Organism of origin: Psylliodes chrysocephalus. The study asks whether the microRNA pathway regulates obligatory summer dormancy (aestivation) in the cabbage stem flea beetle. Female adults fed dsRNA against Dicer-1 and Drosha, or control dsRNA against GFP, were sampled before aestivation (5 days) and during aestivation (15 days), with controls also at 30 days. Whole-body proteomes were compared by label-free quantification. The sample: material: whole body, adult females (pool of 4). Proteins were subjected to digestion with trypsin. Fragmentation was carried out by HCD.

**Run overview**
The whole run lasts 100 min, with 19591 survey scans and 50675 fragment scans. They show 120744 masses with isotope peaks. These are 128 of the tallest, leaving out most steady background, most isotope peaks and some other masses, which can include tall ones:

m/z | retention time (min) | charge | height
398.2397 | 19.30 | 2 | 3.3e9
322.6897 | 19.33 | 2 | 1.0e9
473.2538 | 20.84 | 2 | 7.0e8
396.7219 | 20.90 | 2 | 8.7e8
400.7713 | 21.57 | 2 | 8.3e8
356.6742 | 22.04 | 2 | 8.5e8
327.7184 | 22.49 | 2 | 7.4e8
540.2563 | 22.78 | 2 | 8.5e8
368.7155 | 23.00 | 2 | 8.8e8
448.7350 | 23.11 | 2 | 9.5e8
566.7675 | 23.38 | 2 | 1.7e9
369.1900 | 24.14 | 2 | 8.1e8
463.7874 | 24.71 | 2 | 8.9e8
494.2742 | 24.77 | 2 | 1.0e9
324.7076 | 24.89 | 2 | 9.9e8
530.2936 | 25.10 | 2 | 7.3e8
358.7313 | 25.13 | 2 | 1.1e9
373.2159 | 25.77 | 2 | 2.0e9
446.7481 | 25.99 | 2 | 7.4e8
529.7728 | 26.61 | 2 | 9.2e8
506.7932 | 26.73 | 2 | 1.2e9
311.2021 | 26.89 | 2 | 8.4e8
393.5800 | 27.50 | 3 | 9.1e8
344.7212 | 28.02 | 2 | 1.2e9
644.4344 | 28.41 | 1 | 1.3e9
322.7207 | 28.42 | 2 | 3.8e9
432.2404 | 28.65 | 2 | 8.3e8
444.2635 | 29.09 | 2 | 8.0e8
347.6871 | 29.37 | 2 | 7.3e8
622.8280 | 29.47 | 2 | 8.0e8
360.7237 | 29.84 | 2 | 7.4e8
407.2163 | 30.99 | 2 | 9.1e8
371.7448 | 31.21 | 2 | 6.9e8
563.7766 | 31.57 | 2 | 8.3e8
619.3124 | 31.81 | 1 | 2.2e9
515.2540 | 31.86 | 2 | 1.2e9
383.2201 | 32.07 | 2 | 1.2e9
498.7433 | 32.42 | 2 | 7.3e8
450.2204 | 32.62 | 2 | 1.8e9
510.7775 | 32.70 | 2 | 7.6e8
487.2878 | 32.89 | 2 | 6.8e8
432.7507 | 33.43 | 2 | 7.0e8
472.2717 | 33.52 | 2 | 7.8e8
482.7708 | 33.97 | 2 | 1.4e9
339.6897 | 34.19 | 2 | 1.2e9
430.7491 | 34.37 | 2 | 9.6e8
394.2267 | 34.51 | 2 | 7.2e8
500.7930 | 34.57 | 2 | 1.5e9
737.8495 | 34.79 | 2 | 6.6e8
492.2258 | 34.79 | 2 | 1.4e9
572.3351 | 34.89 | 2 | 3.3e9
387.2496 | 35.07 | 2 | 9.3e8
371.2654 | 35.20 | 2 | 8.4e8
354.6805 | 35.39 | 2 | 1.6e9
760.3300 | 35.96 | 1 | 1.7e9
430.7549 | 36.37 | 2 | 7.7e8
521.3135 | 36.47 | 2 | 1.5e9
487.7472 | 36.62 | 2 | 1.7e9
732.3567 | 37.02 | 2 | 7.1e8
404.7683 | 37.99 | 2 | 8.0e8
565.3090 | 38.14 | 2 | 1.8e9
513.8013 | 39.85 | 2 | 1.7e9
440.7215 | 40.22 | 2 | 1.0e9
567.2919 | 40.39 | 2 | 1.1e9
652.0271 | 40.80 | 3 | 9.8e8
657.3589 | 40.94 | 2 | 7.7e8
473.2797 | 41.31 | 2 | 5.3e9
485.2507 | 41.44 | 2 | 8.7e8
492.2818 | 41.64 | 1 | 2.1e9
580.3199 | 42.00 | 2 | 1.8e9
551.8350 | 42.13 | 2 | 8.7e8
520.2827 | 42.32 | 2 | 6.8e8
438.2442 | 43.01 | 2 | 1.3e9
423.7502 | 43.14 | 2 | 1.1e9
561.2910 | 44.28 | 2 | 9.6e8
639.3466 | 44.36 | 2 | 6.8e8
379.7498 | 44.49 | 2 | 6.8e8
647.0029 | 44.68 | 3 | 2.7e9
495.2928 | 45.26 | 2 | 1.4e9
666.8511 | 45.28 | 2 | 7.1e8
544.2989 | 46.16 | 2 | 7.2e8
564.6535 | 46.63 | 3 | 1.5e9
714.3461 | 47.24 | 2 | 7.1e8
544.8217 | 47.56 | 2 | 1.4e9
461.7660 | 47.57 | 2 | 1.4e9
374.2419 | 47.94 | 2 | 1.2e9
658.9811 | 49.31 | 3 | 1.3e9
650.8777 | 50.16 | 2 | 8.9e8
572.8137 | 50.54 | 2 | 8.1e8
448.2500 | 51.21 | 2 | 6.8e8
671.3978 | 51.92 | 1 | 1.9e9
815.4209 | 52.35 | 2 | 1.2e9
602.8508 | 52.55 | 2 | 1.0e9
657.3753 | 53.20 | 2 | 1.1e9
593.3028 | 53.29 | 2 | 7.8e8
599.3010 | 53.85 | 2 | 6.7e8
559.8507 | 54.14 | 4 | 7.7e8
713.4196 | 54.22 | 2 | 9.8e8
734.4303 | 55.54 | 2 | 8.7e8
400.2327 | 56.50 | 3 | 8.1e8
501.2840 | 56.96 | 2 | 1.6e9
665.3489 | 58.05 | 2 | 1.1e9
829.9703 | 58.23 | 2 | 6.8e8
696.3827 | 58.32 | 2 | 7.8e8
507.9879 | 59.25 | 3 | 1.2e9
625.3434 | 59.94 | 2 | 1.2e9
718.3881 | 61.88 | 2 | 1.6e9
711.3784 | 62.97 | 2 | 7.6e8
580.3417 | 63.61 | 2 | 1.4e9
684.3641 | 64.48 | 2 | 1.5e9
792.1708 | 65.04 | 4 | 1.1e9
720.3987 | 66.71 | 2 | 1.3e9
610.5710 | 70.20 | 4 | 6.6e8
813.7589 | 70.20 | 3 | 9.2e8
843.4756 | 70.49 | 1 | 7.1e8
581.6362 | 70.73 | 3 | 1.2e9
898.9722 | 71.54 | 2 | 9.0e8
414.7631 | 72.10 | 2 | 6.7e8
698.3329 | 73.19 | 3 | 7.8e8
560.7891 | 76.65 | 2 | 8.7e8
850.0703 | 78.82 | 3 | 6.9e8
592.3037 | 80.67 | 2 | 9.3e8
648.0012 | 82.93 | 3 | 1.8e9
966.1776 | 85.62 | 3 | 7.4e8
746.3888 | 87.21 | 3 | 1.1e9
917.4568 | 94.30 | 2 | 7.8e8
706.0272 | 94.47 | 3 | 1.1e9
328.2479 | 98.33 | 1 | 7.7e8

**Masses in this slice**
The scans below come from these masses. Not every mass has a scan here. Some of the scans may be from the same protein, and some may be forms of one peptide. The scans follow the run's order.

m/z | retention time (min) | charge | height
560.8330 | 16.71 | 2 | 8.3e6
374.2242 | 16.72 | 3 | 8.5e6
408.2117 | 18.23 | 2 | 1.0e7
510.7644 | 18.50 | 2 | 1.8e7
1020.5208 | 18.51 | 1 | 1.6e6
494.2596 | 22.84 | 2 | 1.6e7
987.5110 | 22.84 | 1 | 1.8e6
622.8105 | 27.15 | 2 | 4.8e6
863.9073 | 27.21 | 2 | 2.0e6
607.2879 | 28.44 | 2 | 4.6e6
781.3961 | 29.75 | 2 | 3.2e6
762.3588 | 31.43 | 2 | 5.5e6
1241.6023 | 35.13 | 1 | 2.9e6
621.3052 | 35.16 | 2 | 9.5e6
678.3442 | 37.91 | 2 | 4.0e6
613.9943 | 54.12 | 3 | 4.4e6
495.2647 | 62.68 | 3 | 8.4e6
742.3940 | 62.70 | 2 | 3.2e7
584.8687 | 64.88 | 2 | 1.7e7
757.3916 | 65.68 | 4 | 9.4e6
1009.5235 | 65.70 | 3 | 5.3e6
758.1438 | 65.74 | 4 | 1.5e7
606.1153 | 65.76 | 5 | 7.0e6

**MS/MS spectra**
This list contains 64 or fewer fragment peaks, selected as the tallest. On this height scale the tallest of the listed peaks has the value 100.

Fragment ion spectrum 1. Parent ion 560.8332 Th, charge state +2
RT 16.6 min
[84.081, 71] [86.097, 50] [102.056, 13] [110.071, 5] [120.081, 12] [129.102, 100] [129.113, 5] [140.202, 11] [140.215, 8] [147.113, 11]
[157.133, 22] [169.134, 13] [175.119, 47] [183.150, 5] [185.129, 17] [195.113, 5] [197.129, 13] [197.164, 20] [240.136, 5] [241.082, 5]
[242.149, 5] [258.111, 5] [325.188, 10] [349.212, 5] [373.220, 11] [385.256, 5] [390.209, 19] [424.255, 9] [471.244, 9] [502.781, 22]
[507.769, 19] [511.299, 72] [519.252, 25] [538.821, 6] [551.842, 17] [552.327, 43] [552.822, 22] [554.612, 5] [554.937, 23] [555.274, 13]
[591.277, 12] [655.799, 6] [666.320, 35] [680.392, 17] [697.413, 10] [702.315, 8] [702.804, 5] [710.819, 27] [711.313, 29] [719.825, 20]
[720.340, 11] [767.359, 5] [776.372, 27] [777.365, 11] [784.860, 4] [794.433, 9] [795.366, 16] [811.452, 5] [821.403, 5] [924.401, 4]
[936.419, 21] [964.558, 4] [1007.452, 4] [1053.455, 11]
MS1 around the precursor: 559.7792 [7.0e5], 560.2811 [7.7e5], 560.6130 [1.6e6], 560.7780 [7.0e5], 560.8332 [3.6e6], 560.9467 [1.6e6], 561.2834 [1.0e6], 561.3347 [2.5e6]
Match: VPLNPARPTR
Certainty: very strong, 99%
Matched peaks: {"Imm-L/I": 86.097, "Imm-R": 129.113, "a2+": 169.134, "y1+": 175.119, "b2+": 197.129, "internal-PLN": 325.188, "y6++": 349.212, "y3+": 373.220, "b4+": 424.255, "y9-NH3++": 502.781, "y9++": 511.299, "y6+": 697.413, "y7-NH3+": 794.433, "y7+": 811.452}

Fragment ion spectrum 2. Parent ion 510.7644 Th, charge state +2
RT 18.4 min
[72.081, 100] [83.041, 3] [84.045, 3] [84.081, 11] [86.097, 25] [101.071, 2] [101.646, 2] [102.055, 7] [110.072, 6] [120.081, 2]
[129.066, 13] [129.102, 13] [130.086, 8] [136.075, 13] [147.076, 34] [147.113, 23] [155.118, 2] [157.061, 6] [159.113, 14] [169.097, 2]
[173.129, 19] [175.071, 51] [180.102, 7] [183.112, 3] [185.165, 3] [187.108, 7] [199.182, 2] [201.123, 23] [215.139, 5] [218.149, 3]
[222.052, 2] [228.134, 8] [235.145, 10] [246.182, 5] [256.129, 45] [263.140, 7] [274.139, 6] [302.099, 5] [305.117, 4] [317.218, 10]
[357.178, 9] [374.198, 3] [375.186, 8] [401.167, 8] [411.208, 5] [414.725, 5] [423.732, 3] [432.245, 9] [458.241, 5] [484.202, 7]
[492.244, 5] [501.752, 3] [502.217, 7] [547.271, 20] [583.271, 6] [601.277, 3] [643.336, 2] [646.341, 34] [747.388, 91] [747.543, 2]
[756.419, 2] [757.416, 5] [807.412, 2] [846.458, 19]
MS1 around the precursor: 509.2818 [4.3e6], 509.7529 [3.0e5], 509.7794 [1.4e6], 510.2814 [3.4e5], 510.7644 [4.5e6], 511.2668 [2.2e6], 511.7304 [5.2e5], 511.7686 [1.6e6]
Match: SSVTVDDAVK
Certainty: very strong, 99%
Matched peaks: {"Imm-V": 72.081, "Imm-K-NH3": 84.081, "y1-H2O+": 129.102, "y1-NH3+": 130.086, "a2+": 147.076, "y1+": 147.113, "b2-H2O+": 157.061, "internal-SV-CO": 159.113, "internal-SV-H2O": 169.097, "internal-VT-CO": 173.129, "b2+": 175.071, "internal-VT-H2O": 183.112, "internal-SV": 187.108, "internal-VT": 201.123, "y2+": 246.182, "b3-H2O+": 256.129, "b3+": 274.139, "internal-DDA": 302.099, "y3+": 317.218, "b4-H2O+": 357.178, "y7++": 374.198, "b4+": 375.186, "internal-VDDA": 401.167, "y8-H2O++": 414.725, "y8++": 423.732, "y4+": 432.245, "y9-H2O++": 458.241, "y5+": 547.271, "y6+": 646.341, "y7+": 747.388, "y8+": 846.458}

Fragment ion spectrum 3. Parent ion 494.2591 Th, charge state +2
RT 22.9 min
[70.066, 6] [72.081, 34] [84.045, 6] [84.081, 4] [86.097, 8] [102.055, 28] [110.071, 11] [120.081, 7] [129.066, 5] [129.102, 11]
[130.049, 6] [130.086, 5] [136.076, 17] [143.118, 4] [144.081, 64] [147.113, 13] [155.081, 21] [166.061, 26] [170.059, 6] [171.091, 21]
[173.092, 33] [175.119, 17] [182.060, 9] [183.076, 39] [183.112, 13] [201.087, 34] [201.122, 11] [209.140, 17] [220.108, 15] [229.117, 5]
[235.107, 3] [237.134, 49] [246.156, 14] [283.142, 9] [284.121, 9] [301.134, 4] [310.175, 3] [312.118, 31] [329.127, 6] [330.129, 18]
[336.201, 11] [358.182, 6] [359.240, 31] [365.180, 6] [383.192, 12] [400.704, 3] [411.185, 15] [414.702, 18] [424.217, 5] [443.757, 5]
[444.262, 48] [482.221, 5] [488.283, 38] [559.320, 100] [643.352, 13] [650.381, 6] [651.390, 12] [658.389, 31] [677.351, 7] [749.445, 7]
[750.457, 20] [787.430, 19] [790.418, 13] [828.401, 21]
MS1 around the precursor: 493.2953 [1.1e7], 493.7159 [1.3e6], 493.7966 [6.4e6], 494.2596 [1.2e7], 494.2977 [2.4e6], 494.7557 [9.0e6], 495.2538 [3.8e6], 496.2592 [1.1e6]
Match: EAEVAELAR
Certainty: very strong, 99%
Matched peaks: {"Imm-V": 72.081, "Imm-E-H2O": 84.045, "Imm-L/I": 86.097, "a1+": 102.055, "a2+": 173.092, "y1+": 175.119, "b2-H2O+": 183.076, "b2+": 201.087, "internal-EV-CO": 201.122, "internal-EV": 229.117, "y2+": 246.156, "b3-H2O+": 312.118, "b3+": 330.129, "y3+": 359.240, "b4-H2O+": 411.185, "b5-H2O+": 482.221, "y4+": 488.283, "y5+": 559.320, "y6+": 658.389, "y7+": 787.430}

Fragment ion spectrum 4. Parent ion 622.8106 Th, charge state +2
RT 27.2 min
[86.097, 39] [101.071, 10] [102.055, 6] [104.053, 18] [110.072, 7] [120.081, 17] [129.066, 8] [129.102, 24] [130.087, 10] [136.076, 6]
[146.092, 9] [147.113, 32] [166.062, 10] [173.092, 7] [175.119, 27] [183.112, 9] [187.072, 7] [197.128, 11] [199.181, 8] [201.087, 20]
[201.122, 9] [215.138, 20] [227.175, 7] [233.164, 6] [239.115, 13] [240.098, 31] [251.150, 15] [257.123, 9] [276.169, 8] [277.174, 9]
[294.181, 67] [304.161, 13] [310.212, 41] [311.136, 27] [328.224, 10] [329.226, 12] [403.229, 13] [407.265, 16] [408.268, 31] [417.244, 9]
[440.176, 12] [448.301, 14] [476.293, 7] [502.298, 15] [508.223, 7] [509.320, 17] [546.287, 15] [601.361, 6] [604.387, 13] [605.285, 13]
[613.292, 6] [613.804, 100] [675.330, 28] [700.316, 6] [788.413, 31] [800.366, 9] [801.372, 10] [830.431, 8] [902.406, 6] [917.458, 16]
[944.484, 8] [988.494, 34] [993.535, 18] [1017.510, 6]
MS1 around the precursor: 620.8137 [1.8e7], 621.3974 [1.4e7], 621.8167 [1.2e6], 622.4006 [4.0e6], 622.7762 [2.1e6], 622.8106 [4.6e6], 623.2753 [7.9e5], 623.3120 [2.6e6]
Match: QQAELEELER
Certainty: very strong, 99%
Matched peaks: {"Imm-L/I": 86.097, "a1+": 101.071, "Imm-E": 102.055, "y1+": 175.119, "b2-H2O+": 239.115, "b2-NH3+": 240.098, "b2+": 257.123, "y2+": 304.161, "b3-NH3+": 311.136, "y3+": 417.244, "b4-NH3+": 440.176, "y4+": 546.287, "parent-H2O++": 613.804, "y5+": 675.330, "y6+": 788.413, "y7+": 917.458, "y8+": 988.494}

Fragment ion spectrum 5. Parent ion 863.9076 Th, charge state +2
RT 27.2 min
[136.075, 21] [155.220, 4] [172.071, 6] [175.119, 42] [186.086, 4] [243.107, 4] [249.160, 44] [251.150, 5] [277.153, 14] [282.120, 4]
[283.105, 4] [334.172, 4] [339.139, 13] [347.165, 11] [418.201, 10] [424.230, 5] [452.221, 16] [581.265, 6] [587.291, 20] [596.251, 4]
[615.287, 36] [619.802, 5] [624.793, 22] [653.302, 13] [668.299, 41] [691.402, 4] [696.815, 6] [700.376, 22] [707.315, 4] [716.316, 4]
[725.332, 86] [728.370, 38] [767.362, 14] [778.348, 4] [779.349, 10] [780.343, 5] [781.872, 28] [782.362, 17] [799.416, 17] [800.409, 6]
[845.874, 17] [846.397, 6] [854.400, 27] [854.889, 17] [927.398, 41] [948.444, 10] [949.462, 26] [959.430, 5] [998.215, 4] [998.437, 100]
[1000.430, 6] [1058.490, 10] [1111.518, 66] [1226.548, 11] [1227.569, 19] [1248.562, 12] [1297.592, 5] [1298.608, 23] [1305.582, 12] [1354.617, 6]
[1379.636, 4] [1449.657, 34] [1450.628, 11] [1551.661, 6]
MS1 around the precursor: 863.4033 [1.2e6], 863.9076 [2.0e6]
Match: YIGSGHLAC[Carbamidomethyl]VSYAGDR as its M+1 isotope
Certainty: very strong, 99%
Matched peaks: {"Imm-Y": 136.075, "y1+": 175.119, "a2+": 249.160, "internal-HL": 251.150, "b2+": 277.153, "internal-SGH": 282.120, "b3+": 334.172, "internal-GSGH": 339.139, "y3+": 347.165, "y4+": 418.201, "y5+": 581.265, "a6+": 587.291, "b6+": 615.287, "y11++": 624.793, "y12++": 653.302, "y6+": 668.299, "y13++": 696.815, "a7+": 700.376, "y14-H2O++": 716.316, "y14++": 725.332, "b7+": 728.370, "y7+": 767.362, "y15++": 781.872, "b8+": 799.416, "parent-H2O++": 854.400, "parent-NH3++": 854.889, "y8+": 927.398, "b9+": 959.430, "y9+": 998.437, "b10+": 1058.490, "y10+": 1111.518, "y11+": 1248.562, "y12+": 1305.582, "b13+": 1379.636, "y14+": 1449.657, "b15+": 1551.661}

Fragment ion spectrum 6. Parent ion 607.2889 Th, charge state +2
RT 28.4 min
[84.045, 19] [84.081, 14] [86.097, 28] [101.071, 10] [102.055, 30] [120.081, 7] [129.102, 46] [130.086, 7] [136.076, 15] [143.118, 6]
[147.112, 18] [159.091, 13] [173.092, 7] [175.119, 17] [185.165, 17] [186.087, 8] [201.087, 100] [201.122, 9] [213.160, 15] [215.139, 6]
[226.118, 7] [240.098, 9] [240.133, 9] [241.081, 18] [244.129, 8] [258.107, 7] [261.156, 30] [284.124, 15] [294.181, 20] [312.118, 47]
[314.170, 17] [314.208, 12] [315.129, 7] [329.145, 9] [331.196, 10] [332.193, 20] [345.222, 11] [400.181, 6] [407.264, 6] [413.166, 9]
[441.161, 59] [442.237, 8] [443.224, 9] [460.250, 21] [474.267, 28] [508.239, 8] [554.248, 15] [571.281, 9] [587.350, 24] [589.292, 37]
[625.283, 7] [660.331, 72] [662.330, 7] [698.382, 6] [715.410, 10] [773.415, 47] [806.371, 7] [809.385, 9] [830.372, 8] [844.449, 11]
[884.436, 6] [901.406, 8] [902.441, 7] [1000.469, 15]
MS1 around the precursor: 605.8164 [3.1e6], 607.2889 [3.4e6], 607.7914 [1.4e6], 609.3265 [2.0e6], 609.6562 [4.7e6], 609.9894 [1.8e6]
Match: [Gln->pyro-Glu]-QEAELAEQANK
Certainty: very strong, 99%
Matched peaks: {"a1+": 84.045, "Imm-K-NH3": 84.081, "Imm-L/I": 86.097, "Imm-Q": 101.071, "Imm-E": 102.055, "y1-H2O+": 129.102, "y1-NH3+": 130.086, "y1+": 147.112, "internal-EA-CO": 173.092, "internal-AN": 186.087, "internal-EA": 201.087, "internal-EQ-H2O": 240.098, "b2+": 241.081, "y2-NH3+": 244.129, "internal-EQ": 258.107, "y2+": 261.156, "a3+": 284.124, "b3+": 312.118, "internal-AEL": 314.170, "internal-AEQ": 329.145, "y3+": 332.193, "internal-AEQA": 400.181, "a4+": 413.166, "b4+": 441.161, "y4-NH3+": 443.224, "y4+": 460.250, "b5+": 554.248, "y5-H2O+": 571.281, "y5+": 589.292, "b6+": 625.283, "y6+": 660.331, "y7+": 773.415}
Probable co-eluting peptide: LKGAYEEGQEQLEAVR, 3+, precursor 607.31. Ions: y1+ 175.119, y3+ 345.222, y4+ 474.267, y5+ 587.350, y6+ 715.410, y7+ 844.449

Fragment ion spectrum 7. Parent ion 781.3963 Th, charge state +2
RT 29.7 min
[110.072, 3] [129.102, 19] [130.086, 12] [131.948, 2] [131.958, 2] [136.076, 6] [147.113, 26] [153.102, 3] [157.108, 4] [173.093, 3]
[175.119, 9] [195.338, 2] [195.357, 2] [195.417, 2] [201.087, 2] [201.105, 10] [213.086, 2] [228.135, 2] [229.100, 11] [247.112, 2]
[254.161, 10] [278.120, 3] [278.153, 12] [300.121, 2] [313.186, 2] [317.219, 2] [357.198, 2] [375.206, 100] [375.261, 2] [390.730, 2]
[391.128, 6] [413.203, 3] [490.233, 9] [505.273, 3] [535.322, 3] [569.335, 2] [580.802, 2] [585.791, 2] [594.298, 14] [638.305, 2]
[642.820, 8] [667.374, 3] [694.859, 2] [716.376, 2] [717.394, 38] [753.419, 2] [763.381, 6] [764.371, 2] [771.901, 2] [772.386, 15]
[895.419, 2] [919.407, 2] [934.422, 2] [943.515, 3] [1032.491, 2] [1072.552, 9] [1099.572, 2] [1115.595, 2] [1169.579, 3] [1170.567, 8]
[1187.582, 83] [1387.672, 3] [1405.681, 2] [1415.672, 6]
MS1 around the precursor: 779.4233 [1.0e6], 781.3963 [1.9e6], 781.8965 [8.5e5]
Match: RPHLYLYEDPMK
Certainty: very strong, 99%
Matched peaks: {"Imm-H": 110.072, "y1-H2O+": 129.102, "y1-NH3+": 130.086, "Imm-Y": 136.076, "y1+": 147.113, "internal-PM-CO": 201.105, "internal-DP": 213.086, "internal-PM": 229.100, "b2+": 254.161, "y2+": 278.153, "y3-H2O+": 357.198, "y3+": 375.206, "b6++": 390.730, "y4+": 490.233, "b9++": 594.298, "b10++": 642.820, "b5+": 667.374, "parent-H2O++": 772.386, "y7+": 895.419, "b7+": 943.515, "b8+": 1072.552, "b9-H2O+": 1169.579, "b9-NH3+": 1170.567, "b9+": 1187.582, "y11-H2O+": 1387.672, "y11+": 1405.681, "b11+": 1415.672}

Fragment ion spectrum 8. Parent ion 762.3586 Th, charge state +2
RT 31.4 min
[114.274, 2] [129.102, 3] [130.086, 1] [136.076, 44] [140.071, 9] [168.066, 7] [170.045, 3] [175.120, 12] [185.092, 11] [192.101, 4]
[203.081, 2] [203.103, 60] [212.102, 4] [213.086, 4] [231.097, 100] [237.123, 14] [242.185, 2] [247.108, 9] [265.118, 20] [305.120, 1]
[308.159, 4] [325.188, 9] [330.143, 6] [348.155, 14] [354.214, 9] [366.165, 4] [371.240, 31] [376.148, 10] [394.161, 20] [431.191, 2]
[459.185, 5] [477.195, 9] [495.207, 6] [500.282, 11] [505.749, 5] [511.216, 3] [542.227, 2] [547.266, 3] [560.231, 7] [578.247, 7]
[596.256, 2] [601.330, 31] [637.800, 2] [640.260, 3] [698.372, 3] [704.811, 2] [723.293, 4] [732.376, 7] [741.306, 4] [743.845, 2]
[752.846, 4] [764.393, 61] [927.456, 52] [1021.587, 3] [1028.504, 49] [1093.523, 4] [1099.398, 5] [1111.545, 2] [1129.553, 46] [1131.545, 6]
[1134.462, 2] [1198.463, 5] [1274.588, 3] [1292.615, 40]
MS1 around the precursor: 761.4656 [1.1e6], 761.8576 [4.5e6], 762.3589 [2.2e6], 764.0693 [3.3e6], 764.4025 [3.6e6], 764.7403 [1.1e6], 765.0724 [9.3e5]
Match: TEYTTYYTEPVR as its M+1 isotope
Certainty: very strong, 99%
Matched peaks: {"Imm-Y": 136.076, "y1+": 175.120, "a2+": 203.103, "b2-H2O+": 213.086, "b2+": 231.097, "internal-YT-CO": 237.123, "internal-YT-H2O": 247.108, "internal-YT": 265.118, "y3-NH3+": 354.214, "a3+": 366.165, "y3+": 371.240, "b3-H2O+": 376.148, "b3+": 394.161, "b4-H2O+": 477.195, "b4+": 495.207, "y4+": 500.282, "y8-H2O++": 505.749, "b5-H2O+": 578.247, "b5+": 596.256, "y5+": 601.330, "y10-H2O++": 637.800, "b6-H2O+": 741.306, "parent-H2O++": 752.846, "y6+": 764.393, "y7+": 927.456, "y8+": 1028.504, "y9-H2O+": 1111.545, "y9+": 1129.553, "b9-H2O+": 1134.462, "y10+": 1292.615}

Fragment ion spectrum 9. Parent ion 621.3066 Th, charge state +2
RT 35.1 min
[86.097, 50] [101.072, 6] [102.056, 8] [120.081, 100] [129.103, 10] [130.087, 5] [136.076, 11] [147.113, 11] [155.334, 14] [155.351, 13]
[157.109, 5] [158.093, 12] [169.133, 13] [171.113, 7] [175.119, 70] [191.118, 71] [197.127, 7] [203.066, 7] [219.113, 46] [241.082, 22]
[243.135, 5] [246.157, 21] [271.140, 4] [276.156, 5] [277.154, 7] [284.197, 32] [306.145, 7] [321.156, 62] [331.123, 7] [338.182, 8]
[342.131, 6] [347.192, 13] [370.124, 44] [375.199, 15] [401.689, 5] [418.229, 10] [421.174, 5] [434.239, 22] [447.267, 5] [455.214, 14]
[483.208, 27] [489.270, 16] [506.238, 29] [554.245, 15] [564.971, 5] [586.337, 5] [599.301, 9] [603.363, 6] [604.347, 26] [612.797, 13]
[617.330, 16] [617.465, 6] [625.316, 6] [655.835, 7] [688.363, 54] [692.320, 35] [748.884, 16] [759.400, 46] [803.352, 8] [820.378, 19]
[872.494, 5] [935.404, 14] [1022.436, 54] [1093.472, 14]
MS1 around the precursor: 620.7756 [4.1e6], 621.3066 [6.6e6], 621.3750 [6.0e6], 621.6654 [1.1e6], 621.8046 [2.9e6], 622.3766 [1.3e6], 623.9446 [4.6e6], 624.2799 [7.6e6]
Match: [Gln->pyro-Glu]-QEELAAQAAAEK
Certainty: very strong, 99%
Matched peaks: {"Imm-L/I": 86.097, "Imm-Q": 101.072, "Imm-E": 102.056, "y1-H2O+": 129.103, "y1-NH3+": 130.087, "y1+": 147.113, "b2+": 241.082, "internal-AAQ": 271.140, "y2+": 276.156, "a3+": 342.131, "y3+": 347.192, "b3+": 370.124, "y4+": 418.229, "a4+": 455.214, "b4+": 483.208, "y5+": 489.270, "b5+": 554.245, "y6+": 617.330, "y7+": 688.363, "y8+": 759.400}
Probable co-eluting peptide: FASDQWMEAR, 2+, precursor 620.78. Ions: y1+ 175.119, b2+ 219.113, y2+ 246.157, b3+ 306.145, y3+ 375.199, b4+ 421.174, y4+ 506.238, y5+ 692.320, y6+ 820.378, y7+ 935.404, y8+ 1022.436, y9+ 1093.472

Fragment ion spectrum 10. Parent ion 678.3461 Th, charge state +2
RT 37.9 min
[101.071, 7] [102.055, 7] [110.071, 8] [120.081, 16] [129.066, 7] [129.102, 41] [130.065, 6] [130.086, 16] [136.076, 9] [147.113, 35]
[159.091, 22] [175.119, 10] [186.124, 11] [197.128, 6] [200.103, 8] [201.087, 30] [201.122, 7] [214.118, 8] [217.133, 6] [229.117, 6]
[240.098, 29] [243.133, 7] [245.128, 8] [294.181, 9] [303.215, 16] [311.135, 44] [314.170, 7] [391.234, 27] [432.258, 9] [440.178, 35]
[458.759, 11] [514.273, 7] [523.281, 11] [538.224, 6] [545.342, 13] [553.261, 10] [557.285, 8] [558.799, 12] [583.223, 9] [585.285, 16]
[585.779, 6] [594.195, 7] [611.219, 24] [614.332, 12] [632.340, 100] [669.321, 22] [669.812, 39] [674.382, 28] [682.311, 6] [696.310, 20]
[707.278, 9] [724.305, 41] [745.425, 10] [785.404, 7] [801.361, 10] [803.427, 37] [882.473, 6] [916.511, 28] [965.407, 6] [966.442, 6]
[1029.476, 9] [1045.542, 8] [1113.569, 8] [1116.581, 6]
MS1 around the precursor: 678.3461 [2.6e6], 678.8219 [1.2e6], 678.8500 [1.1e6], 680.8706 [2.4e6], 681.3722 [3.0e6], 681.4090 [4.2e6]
Match: [Gln->pyro-Glu]-QQAELEELERK
Certainty: very strong, 99%
Matched peaks: {"Imm-Q": 101.071, "Imm-E": 102.055, "y1-H2O+": 129.102, "y1-NH3+": 130.086, "y1+": 147.113, "b2+": 240.098, "y2+": 303.215, "b3+": 311.135, "internal-AEL": 314.170, "y3+": 432.258, "b4+": 440.178, "y7++": 458.759, "y8-H2O++": 514.273, "y8++": 523.281, "y4+": 545.342, "b5+": 553.261, "y9++": 558.799, "y5+": 674.382, "b6+": 682.311, "y6+": 803.427, "y7+": 916.511, "y9+": 1116.581}

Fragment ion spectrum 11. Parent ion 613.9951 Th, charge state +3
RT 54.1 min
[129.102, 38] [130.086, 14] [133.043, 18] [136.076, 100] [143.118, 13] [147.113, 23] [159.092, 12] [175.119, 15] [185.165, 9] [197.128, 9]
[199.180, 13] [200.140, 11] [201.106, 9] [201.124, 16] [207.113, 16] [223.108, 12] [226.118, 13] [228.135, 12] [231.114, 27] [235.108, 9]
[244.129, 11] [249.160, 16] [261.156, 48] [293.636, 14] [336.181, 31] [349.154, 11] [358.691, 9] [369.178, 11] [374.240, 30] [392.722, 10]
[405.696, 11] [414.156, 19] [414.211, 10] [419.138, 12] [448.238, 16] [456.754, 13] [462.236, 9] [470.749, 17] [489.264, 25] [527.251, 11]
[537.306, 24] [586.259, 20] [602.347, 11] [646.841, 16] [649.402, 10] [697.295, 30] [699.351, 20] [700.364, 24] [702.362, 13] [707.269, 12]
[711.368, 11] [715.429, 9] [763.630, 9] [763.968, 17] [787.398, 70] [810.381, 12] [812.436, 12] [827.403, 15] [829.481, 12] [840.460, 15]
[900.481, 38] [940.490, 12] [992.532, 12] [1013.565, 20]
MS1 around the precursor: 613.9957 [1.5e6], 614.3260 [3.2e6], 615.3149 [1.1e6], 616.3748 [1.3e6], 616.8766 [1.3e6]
Match: PMKNDIQLLSYYINK
Certainty: very strong, 99%
Matched peaks: {"y1-H2O+": 129.102, "y1-NH3+": 130.086, "Imm-Y": 136.076, "y1+": 147.113, "internal-IN-CO": 200.140, "a2+": 201.106, "internal-LS": 201.124, "internal-IN": 228.135, "y2-NH3+": 244.129, "y2+": 261.156, "b5++": 293.636, "y3+": 374.240, "b7-NH3++": 405.696, "b7++": 414.211, "b8-NH3++": 462.236, "b8++": 470.749, "internal-LSYY": 527.251, "y4+": 537.306, "b5+": 586.259, "b6+": 699.351, "y5+": 700.364, "y6+": 787.398, "b7-NH3+": 810.381, "b7+": 827.403, "y7+": 900.481, "b8+": 940.490, "y8+": 1013.565}

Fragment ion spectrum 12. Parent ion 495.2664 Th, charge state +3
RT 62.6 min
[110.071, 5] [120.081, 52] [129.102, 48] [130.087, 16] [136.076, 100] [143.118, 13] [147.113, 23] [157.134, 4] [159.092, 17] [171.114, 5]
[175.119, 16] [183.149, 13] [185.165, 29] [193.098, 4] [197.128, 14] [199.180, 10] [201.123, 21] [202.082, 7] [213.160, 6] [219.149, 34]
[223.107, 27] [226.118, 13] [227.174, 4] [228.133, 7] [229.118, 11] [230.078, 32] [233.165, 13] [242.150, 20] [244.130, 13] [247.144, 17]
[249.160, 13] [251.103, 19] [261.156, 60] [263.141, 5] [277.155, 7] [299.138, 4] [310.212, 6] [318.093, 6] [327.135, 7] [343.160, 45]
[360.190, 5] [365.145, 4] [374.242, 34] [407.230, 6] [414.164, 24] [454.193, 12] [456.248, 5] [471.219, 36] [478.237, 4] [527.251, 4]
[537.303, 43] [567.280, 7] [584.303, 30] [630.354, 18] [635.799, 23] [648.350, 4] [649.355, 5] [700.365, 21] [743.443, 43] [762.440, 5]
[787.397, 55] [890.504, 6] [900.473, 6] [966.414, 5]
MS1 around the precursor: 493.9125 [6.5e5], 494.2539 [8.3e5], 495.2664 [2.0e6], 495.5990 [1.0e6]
Relative to scan 11, the neutral mass is about 356.19 Da lighter. The peaks in common include scan 11's y1+, y2+, y3+, y4+, y5+ and y6+. Moved by the same mass: that scan's b5+ to 230.078 (b2+ here), b6+ to 343.160 (b3+ here), b7+ to 471.219 (b4+ here), b8+ to 584.303 (b5+ here).
Match: NDIQLLSYYINK
Certainty: very strong, 99%
Matched peaks: {"y1-H2O+": 129.102, "y1-NH3+": 130.087, "Imm-Y": 136.076, "y1+": 147.113, "internal-LL-CO": 199.180, "internal-LS": 201.123, "a2+": 202.082, "internal-SY-CO": 223.107, "internal-LL": 227.174, "internal-IN": 228.133, "internal-DI": 229.118, "b2+": 230.078, "internal-IQ": 242.150, "y2-NH3+": 244.130, "internal-YI-CO": 249.160, "internal-SY": 251.103, "y2+": 261.156, "internal-YI": 277.155, "internal-YY-CO": 299.138, "internal-YY": 327.135, "b3+": 343.160, "y3+": 374.242, "internal-SYY": 414.164, "b4-NH3+": 454.193, "b4+": 471.219, "internal-LSYY": 527.251, "y4+": 537.303, "b5-NH3+": 567.280, "b5+": 584.303, "y5+": 700.365, "y6+": 787.397}

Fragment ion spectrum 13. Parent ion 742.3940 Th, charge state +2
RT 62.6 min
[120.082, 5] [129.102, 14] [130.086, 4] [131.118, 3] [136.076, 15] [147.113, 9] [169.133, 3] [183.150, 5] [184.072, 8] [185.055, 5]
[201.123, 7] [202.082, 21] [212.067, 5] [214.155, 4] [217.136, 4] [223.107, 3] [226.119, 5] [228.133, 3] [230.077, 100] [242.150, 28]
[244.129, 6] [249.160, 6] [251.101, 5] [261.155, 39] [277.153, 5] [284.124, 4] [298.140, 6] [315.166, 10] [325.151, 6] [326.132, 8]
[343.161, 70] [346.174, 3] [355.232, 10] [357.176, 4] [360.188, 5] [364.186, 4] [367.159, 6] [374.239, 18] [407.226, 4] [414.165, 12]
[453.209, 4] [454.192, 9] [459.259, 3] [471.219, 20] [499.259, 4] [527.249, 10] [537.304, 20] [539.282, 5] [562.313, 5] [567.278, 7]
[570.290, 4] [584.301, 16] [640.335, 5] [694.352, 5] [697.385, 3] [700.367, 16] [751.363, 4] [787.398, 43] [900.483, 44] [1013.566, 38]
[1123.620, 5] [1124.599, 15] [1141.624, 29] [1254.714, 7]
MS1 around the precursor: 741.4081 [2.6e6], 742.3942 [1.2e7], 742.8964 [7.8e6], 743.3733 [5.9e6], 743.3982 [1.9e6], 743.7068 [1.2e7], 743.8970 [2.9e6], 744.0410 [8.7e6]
Same neutral mass as scan 12, in a different charge state and at about the same time. Recurring here: scan 12's b4+, b5+, y1+, y2+, y3+, y4+, y5+ and y6+.
Match: NDIQLLSYYINK
Certainty: very strong, 99%
Matched peaks: {"y1-H2O+": 129.102, "y1-NH3+": 130.086, "Imm-Y": 136.076, "y1+": 147.113, "internal-LS": 201.123, "a2+": 202.082, "b2-H2O+": 212.067, "internal-IQ-CO": 214.155, "internal-SY-CO": 223.107, "internal-IN": 228.133, "b2+": 230.077, "internal-IQ": 242.150, "y2-NH3+": 244.129, "internal-YI-CO": 249.160, "internal-SY": 251.101, "y2+": 261.155, "internal-YI": 277.153, "a3+": 315.166, "b3-H2O+": 325.151, "b3-NH3+": 326.132, "b3+": 343.161, "internal-LSY-H2O": 346.174, "internal-IQL": 355.232, "internal-DIQ": 357.176, "internal-LSY": 364.186, "y3+": 374.239, "internal-SYY": 414.165, "b4-H2O+": 453.209, "b4-NH3+": 454.192, "b4+": 471.219, "internal-LSYY": 527.249, "y4+": 537.304, "y9-H2O++": 562.313, "b5-NH3+": 567.278, "b5+": 584.301, "b6+": 697.385, "y5+": 700.367, "y6+": 787.398, "y7+": 900.483, "y8+": 1013.566, "y9-H2O+": 1123.620, "y9-NH3+": 1124.599, "y9+": 1141.624, "y10+": 1254.714}

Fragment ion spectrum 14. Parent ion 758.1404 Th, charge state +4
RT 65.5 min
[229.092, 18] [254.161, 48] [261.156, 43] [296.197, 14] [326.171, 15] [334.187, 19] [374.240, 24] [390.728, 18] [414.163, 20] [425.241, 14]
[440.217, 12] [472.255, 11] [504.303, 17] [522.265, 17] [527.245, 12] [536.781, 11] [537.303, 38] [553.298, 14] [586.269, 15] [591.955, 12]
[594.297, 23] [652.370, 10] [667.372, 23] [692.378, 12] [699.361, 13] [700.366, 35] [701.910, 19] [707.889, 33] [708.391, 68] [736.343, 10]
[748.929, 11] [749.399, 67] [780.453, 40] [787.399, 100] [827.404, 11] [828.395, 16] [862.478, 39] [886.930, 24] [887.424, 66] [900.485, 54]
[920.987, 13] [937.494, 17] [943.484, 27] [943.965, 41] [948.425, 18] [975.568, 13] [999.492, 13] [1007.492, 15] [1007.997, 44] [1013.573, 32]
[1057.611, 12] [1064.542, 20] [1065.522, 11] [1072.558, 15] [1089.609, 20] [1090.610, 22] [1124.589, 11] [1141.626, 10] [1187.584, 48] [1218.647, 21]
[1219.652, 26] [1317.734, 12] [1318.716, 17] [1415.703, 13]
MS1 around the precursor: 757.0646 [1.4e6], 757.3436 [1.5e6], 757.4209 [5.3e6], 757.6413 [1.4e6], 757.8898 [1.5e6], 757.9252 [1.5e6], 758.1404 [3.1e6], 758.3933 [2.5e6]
Match: RPHLYLYEDPMKN[Deamidated]DIQLLSYYINK as its M+2 isotope
Certainty: strong, 90%
Matched peaks: {"b2+": 254.161, "y2+": 261.156, "b5++": 334.187, "y3+": 374.240, "b6++": 390.728, "internal-YLY": 440.217, "b7++": 472.255, "b4+": 504.303, "b8++": 536.781, "y4+": 537.303, "b14+++": 591.955, "b9++": 594.297, "b5+": 667.372, "y5+": 700.366, "b6+": 780.453, "y6+": 787.399, "b14++": 887.424, "y7+": 900.485, "y15++": 920.987, "b15++": 943.965, "b16-NH3++": 999.492, "b16++": 1007.997, "y8+": 1013.573, "b17++": 1064.542, "b8+": 1072.558, "y9-NH3+": 1124.589, "y9+": 1141.626, "b9+": 1187.584, "b11+": 1415.703}

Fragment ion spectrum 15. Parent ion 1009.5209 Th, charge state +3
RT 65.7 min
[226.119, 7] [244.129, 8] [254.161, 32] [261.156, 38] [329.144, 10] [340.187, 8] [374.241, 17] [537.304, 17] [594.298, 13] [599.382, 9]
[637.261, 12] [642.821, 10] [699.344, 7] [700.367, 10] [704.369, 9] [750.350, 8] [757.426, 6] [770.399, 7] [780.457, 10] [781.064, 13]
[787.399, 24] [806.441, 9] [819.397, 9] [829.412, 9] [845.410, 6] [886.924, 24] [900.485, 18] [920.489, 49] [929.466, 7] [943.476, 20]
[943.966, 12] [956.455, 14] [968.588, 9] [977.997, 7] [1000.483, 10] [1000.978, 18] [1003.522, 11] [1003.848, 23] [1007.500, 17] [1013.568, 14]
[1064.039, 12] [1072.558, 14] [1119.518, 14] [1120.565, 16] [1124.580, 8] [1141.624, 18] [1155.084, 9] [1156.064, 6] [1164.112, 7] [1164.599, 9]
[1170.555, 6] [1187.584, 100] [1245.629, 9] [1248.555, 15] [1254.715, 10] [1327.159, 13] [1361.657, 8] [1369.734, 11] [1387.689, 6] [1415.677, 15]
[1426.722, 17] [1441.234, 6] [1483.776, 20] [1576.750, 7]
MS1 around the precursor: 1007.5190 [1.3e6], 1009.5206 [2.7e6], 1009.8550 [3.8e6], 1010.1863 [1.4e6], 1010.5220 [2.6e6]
Against scan 11, the neutral mass is about 1186.58 Da heavier. The peaks in common include that scan's y2+, y3+, y4+, y5+, y6+, y7+ and y8+. Shifted by that mass, divided by the ion's charge: scan 11's b5++ to 886.924 (b14++ here), b7++ to 1007.500 (b16++ here), b8++ to 1064.039 (b17++ here).
Match: RPHLYLYEDPMKNDIQLLSYYINK
Certainty: very strong, 99%
Matched peaks: {"y2-NH3+": 244.129, "b2+": 254.161, "y2+": 261.156, "y3+": 374.241, "y4+": 537.304, "b9++": 594.298, "b10++": 642.821, "b11-H2O++": 699.344, "y5+": 700.367, "b6+": 780.457, "y6+": 787.399, "y13++": 806.441, "b13++": 829.412, "b14++": 886.924, "y7+": 900.485, "y15++": 920.489, "b15++": 943.476, "y16++": 977.997, "parent-H2O+++": 1003.522, "parent-NH3+++": 1003.848, "b16++": 1007.500, "y8+": 1013.568, "b17++": 1064.039, "b8+": 1072.558, "y9+": 1141.624, "b19-H2O++": 1155.084, "b9-NH3+": 1170.555, "b9+": 1187.584, "b20++": 1245.629, "y10+": 1254.715, "b21++": 1327.159, "y11+": 1369.734, "a11+": 1387.689, "b11+": 1415.677, "y23-H2O++": 1426.722, "y12+": 1483.776}

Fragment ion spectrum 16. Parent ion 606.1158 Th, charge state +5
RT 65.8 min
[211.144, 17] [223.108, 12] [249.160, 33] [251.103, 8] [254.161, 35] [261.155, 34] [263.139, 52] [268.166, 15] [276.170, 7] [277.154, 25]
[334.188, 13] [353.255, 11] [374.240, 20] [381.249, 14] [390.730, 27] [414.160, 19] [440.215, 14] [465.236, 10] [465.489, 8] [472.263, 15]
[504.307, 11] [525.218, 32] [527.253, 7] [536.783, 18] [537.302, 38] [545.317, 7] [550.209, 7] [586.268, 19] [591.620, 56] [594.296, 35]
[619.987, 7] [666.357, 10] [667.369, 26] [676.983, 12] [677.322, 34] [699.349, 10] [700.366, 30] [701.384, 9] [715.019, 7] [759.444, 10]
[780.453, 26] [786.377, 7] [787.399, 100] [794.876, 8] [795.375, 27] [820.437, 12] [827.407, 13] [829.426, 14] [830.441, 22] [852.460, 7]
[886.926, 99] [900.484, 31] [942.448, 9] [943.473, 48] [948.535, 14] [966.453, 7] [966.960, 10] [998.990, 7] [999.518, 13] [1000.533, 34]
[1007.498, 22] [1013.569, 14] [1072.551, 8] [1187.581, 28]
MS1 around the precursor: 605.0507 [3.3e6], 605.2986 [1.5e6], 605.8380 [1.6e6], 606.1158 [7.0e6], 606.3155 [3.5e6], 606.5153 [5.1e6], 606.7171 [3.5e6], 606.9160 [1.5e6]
Same neutral mass as scan 15, in a different charge state and at about the same time. Shared peaks include scan 15's b16++, y2+, y3+, y4+, y5+, y6+, y7+ and y8+.
Match: RPHLYLYEDPMKNDIQLLSYYINK
Certainty: very strong, 99%
Matched peaks: {"internal-SY-CO": 223.108, "internal-LY-CO": 249.160, "internal-SY": 251.103, "b2+": 254.161, "y2+": 261.155, "internal-LY": 277.154, "b5++": 334.188, "y3+": 374.240, "b6++": 390.730, "b7++": 472.263, "b4+": 504.307, "internal-LSYY": 527.253, "b8++": 536.783, "y4+": 537.302, "internal-PMKND": 586.268, "b14+++": 591.620, "b9++": 594.296, "b5+": 667.369, "internal-PMKNDI": 699.349, "y5+": 700.366, "b6+": 780.453, "y6+": 787.399, "b14++": 886.926, "y7+": 900.484, "b15++": 943.473, "b16-NH3++": 998.990, "b16++": 1007.498, "y8+": 1013.569, "b8+": 1072.551, "b9+": 1187.581}

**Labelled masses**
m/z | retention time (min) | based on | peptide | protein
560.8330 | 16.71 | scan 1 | VPLNPARPTR | Uncharacterized protein (A0A9P0GG61)
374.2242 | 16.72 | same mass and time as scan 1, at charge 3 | VPLNPARPTR | Uncharacterized protein (A0A9P0GG61)
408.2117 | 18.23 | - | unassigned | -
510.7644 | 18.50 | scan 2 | SSVTVDDAVK | Uncharacterized protein (A0A9P0GG61)
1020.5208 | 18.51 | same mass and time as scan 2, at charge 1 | SSVTVDDAVK | Uncharacterized protein (A0A9P0GG61)
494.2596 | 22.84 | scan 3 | EAEVAELAR | Uncharacterized protein (A0A9P0GG61)
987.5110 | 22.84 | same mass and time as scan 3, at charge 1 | EAEVAELAR | Uncharacterized protein (A0A9P0GG61)
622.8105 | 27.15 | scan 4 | QQAELEELER | Uncharacterized protein (A0A9P0GG61)
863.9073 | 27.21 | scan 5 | YIGSGHLAC[Carbamidomethyl]VSYAGDR as its M+1 isotope | Uncharacterized protein (A0A9P0GG61)
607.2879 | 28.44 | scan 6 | [Gln->pyro-Glu]-QEAELAEQANK | Uncharacterized protein (A0A9P0GG61)
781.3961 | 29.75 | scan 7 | RPHLYLYEDPMK | Uncharacterized protein (A0A9P0GG61)
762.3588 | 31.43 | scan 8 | TEYTTYYTEPVR as its M+1 isotope | Uncharacterized protein (A0A9P0GG61)
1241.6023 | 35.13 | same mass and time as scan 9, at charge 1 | [Gln->pyro-Glu]-QEELAAQAAAEK | Uncharacterized protein (A0A9P0GG61)
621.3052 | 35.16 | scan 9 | [Gln->pyro-Glu]-QEELAAQAAAEK | Uncharacterized protein (A0A9P0GG61)
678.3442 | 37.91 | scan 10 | [Gln->pyro-Glu]-QQAELEELERK | Uncharacterized protein (A0A9P0GG61)
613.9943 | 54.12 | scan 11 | PMKNDIQLLSYYINK | Uncharacterized protein (A0A9P0GG61)
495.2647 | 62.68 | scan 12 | NDIQLLSYYINK | Uncharacterized protein (A0A9P0GG61)
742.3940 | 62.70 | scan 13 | NDIQLLSYYINK | Uncharacterized protein (A0A9P0GG61)
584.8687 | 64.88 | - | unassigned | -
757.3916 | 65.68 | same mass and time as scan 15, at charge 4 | RPHLYLYEDPMKNDIQLLSYYINK | Uncharacterized protein (A0A9P0GG61)
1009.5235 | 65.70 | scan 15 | RPHLYLYEDPMKNDIQLLSYYINK | Uncharacterized protein (A0A9P0GG61)
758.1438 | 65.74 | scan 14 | RPHLYLYEDPMKN[Deamidated]DIQLLSYYINK as its M+2 isotope | Uncharacterized protein (A0A9P0GG61)
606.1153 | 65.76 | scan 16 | RPHLYLYEDPMKNDIQLLSYYINK | Uncharacterized protein (A0A9P0GG61)

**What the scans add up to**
- Scans 1, 2, 3, 4, 5, 6, 7, 8, 9, 10, 11, 12, 13, 14, 15 and 16: 13 peptides of Uncharacterized protein (PSYICH_LOCUS8518, A0A9P0GG61). These scans cover residues 363-374, 376-391, 396-419, 435-444, 484-493, 535-546, 655-674 and 685-695 of its 888 residues.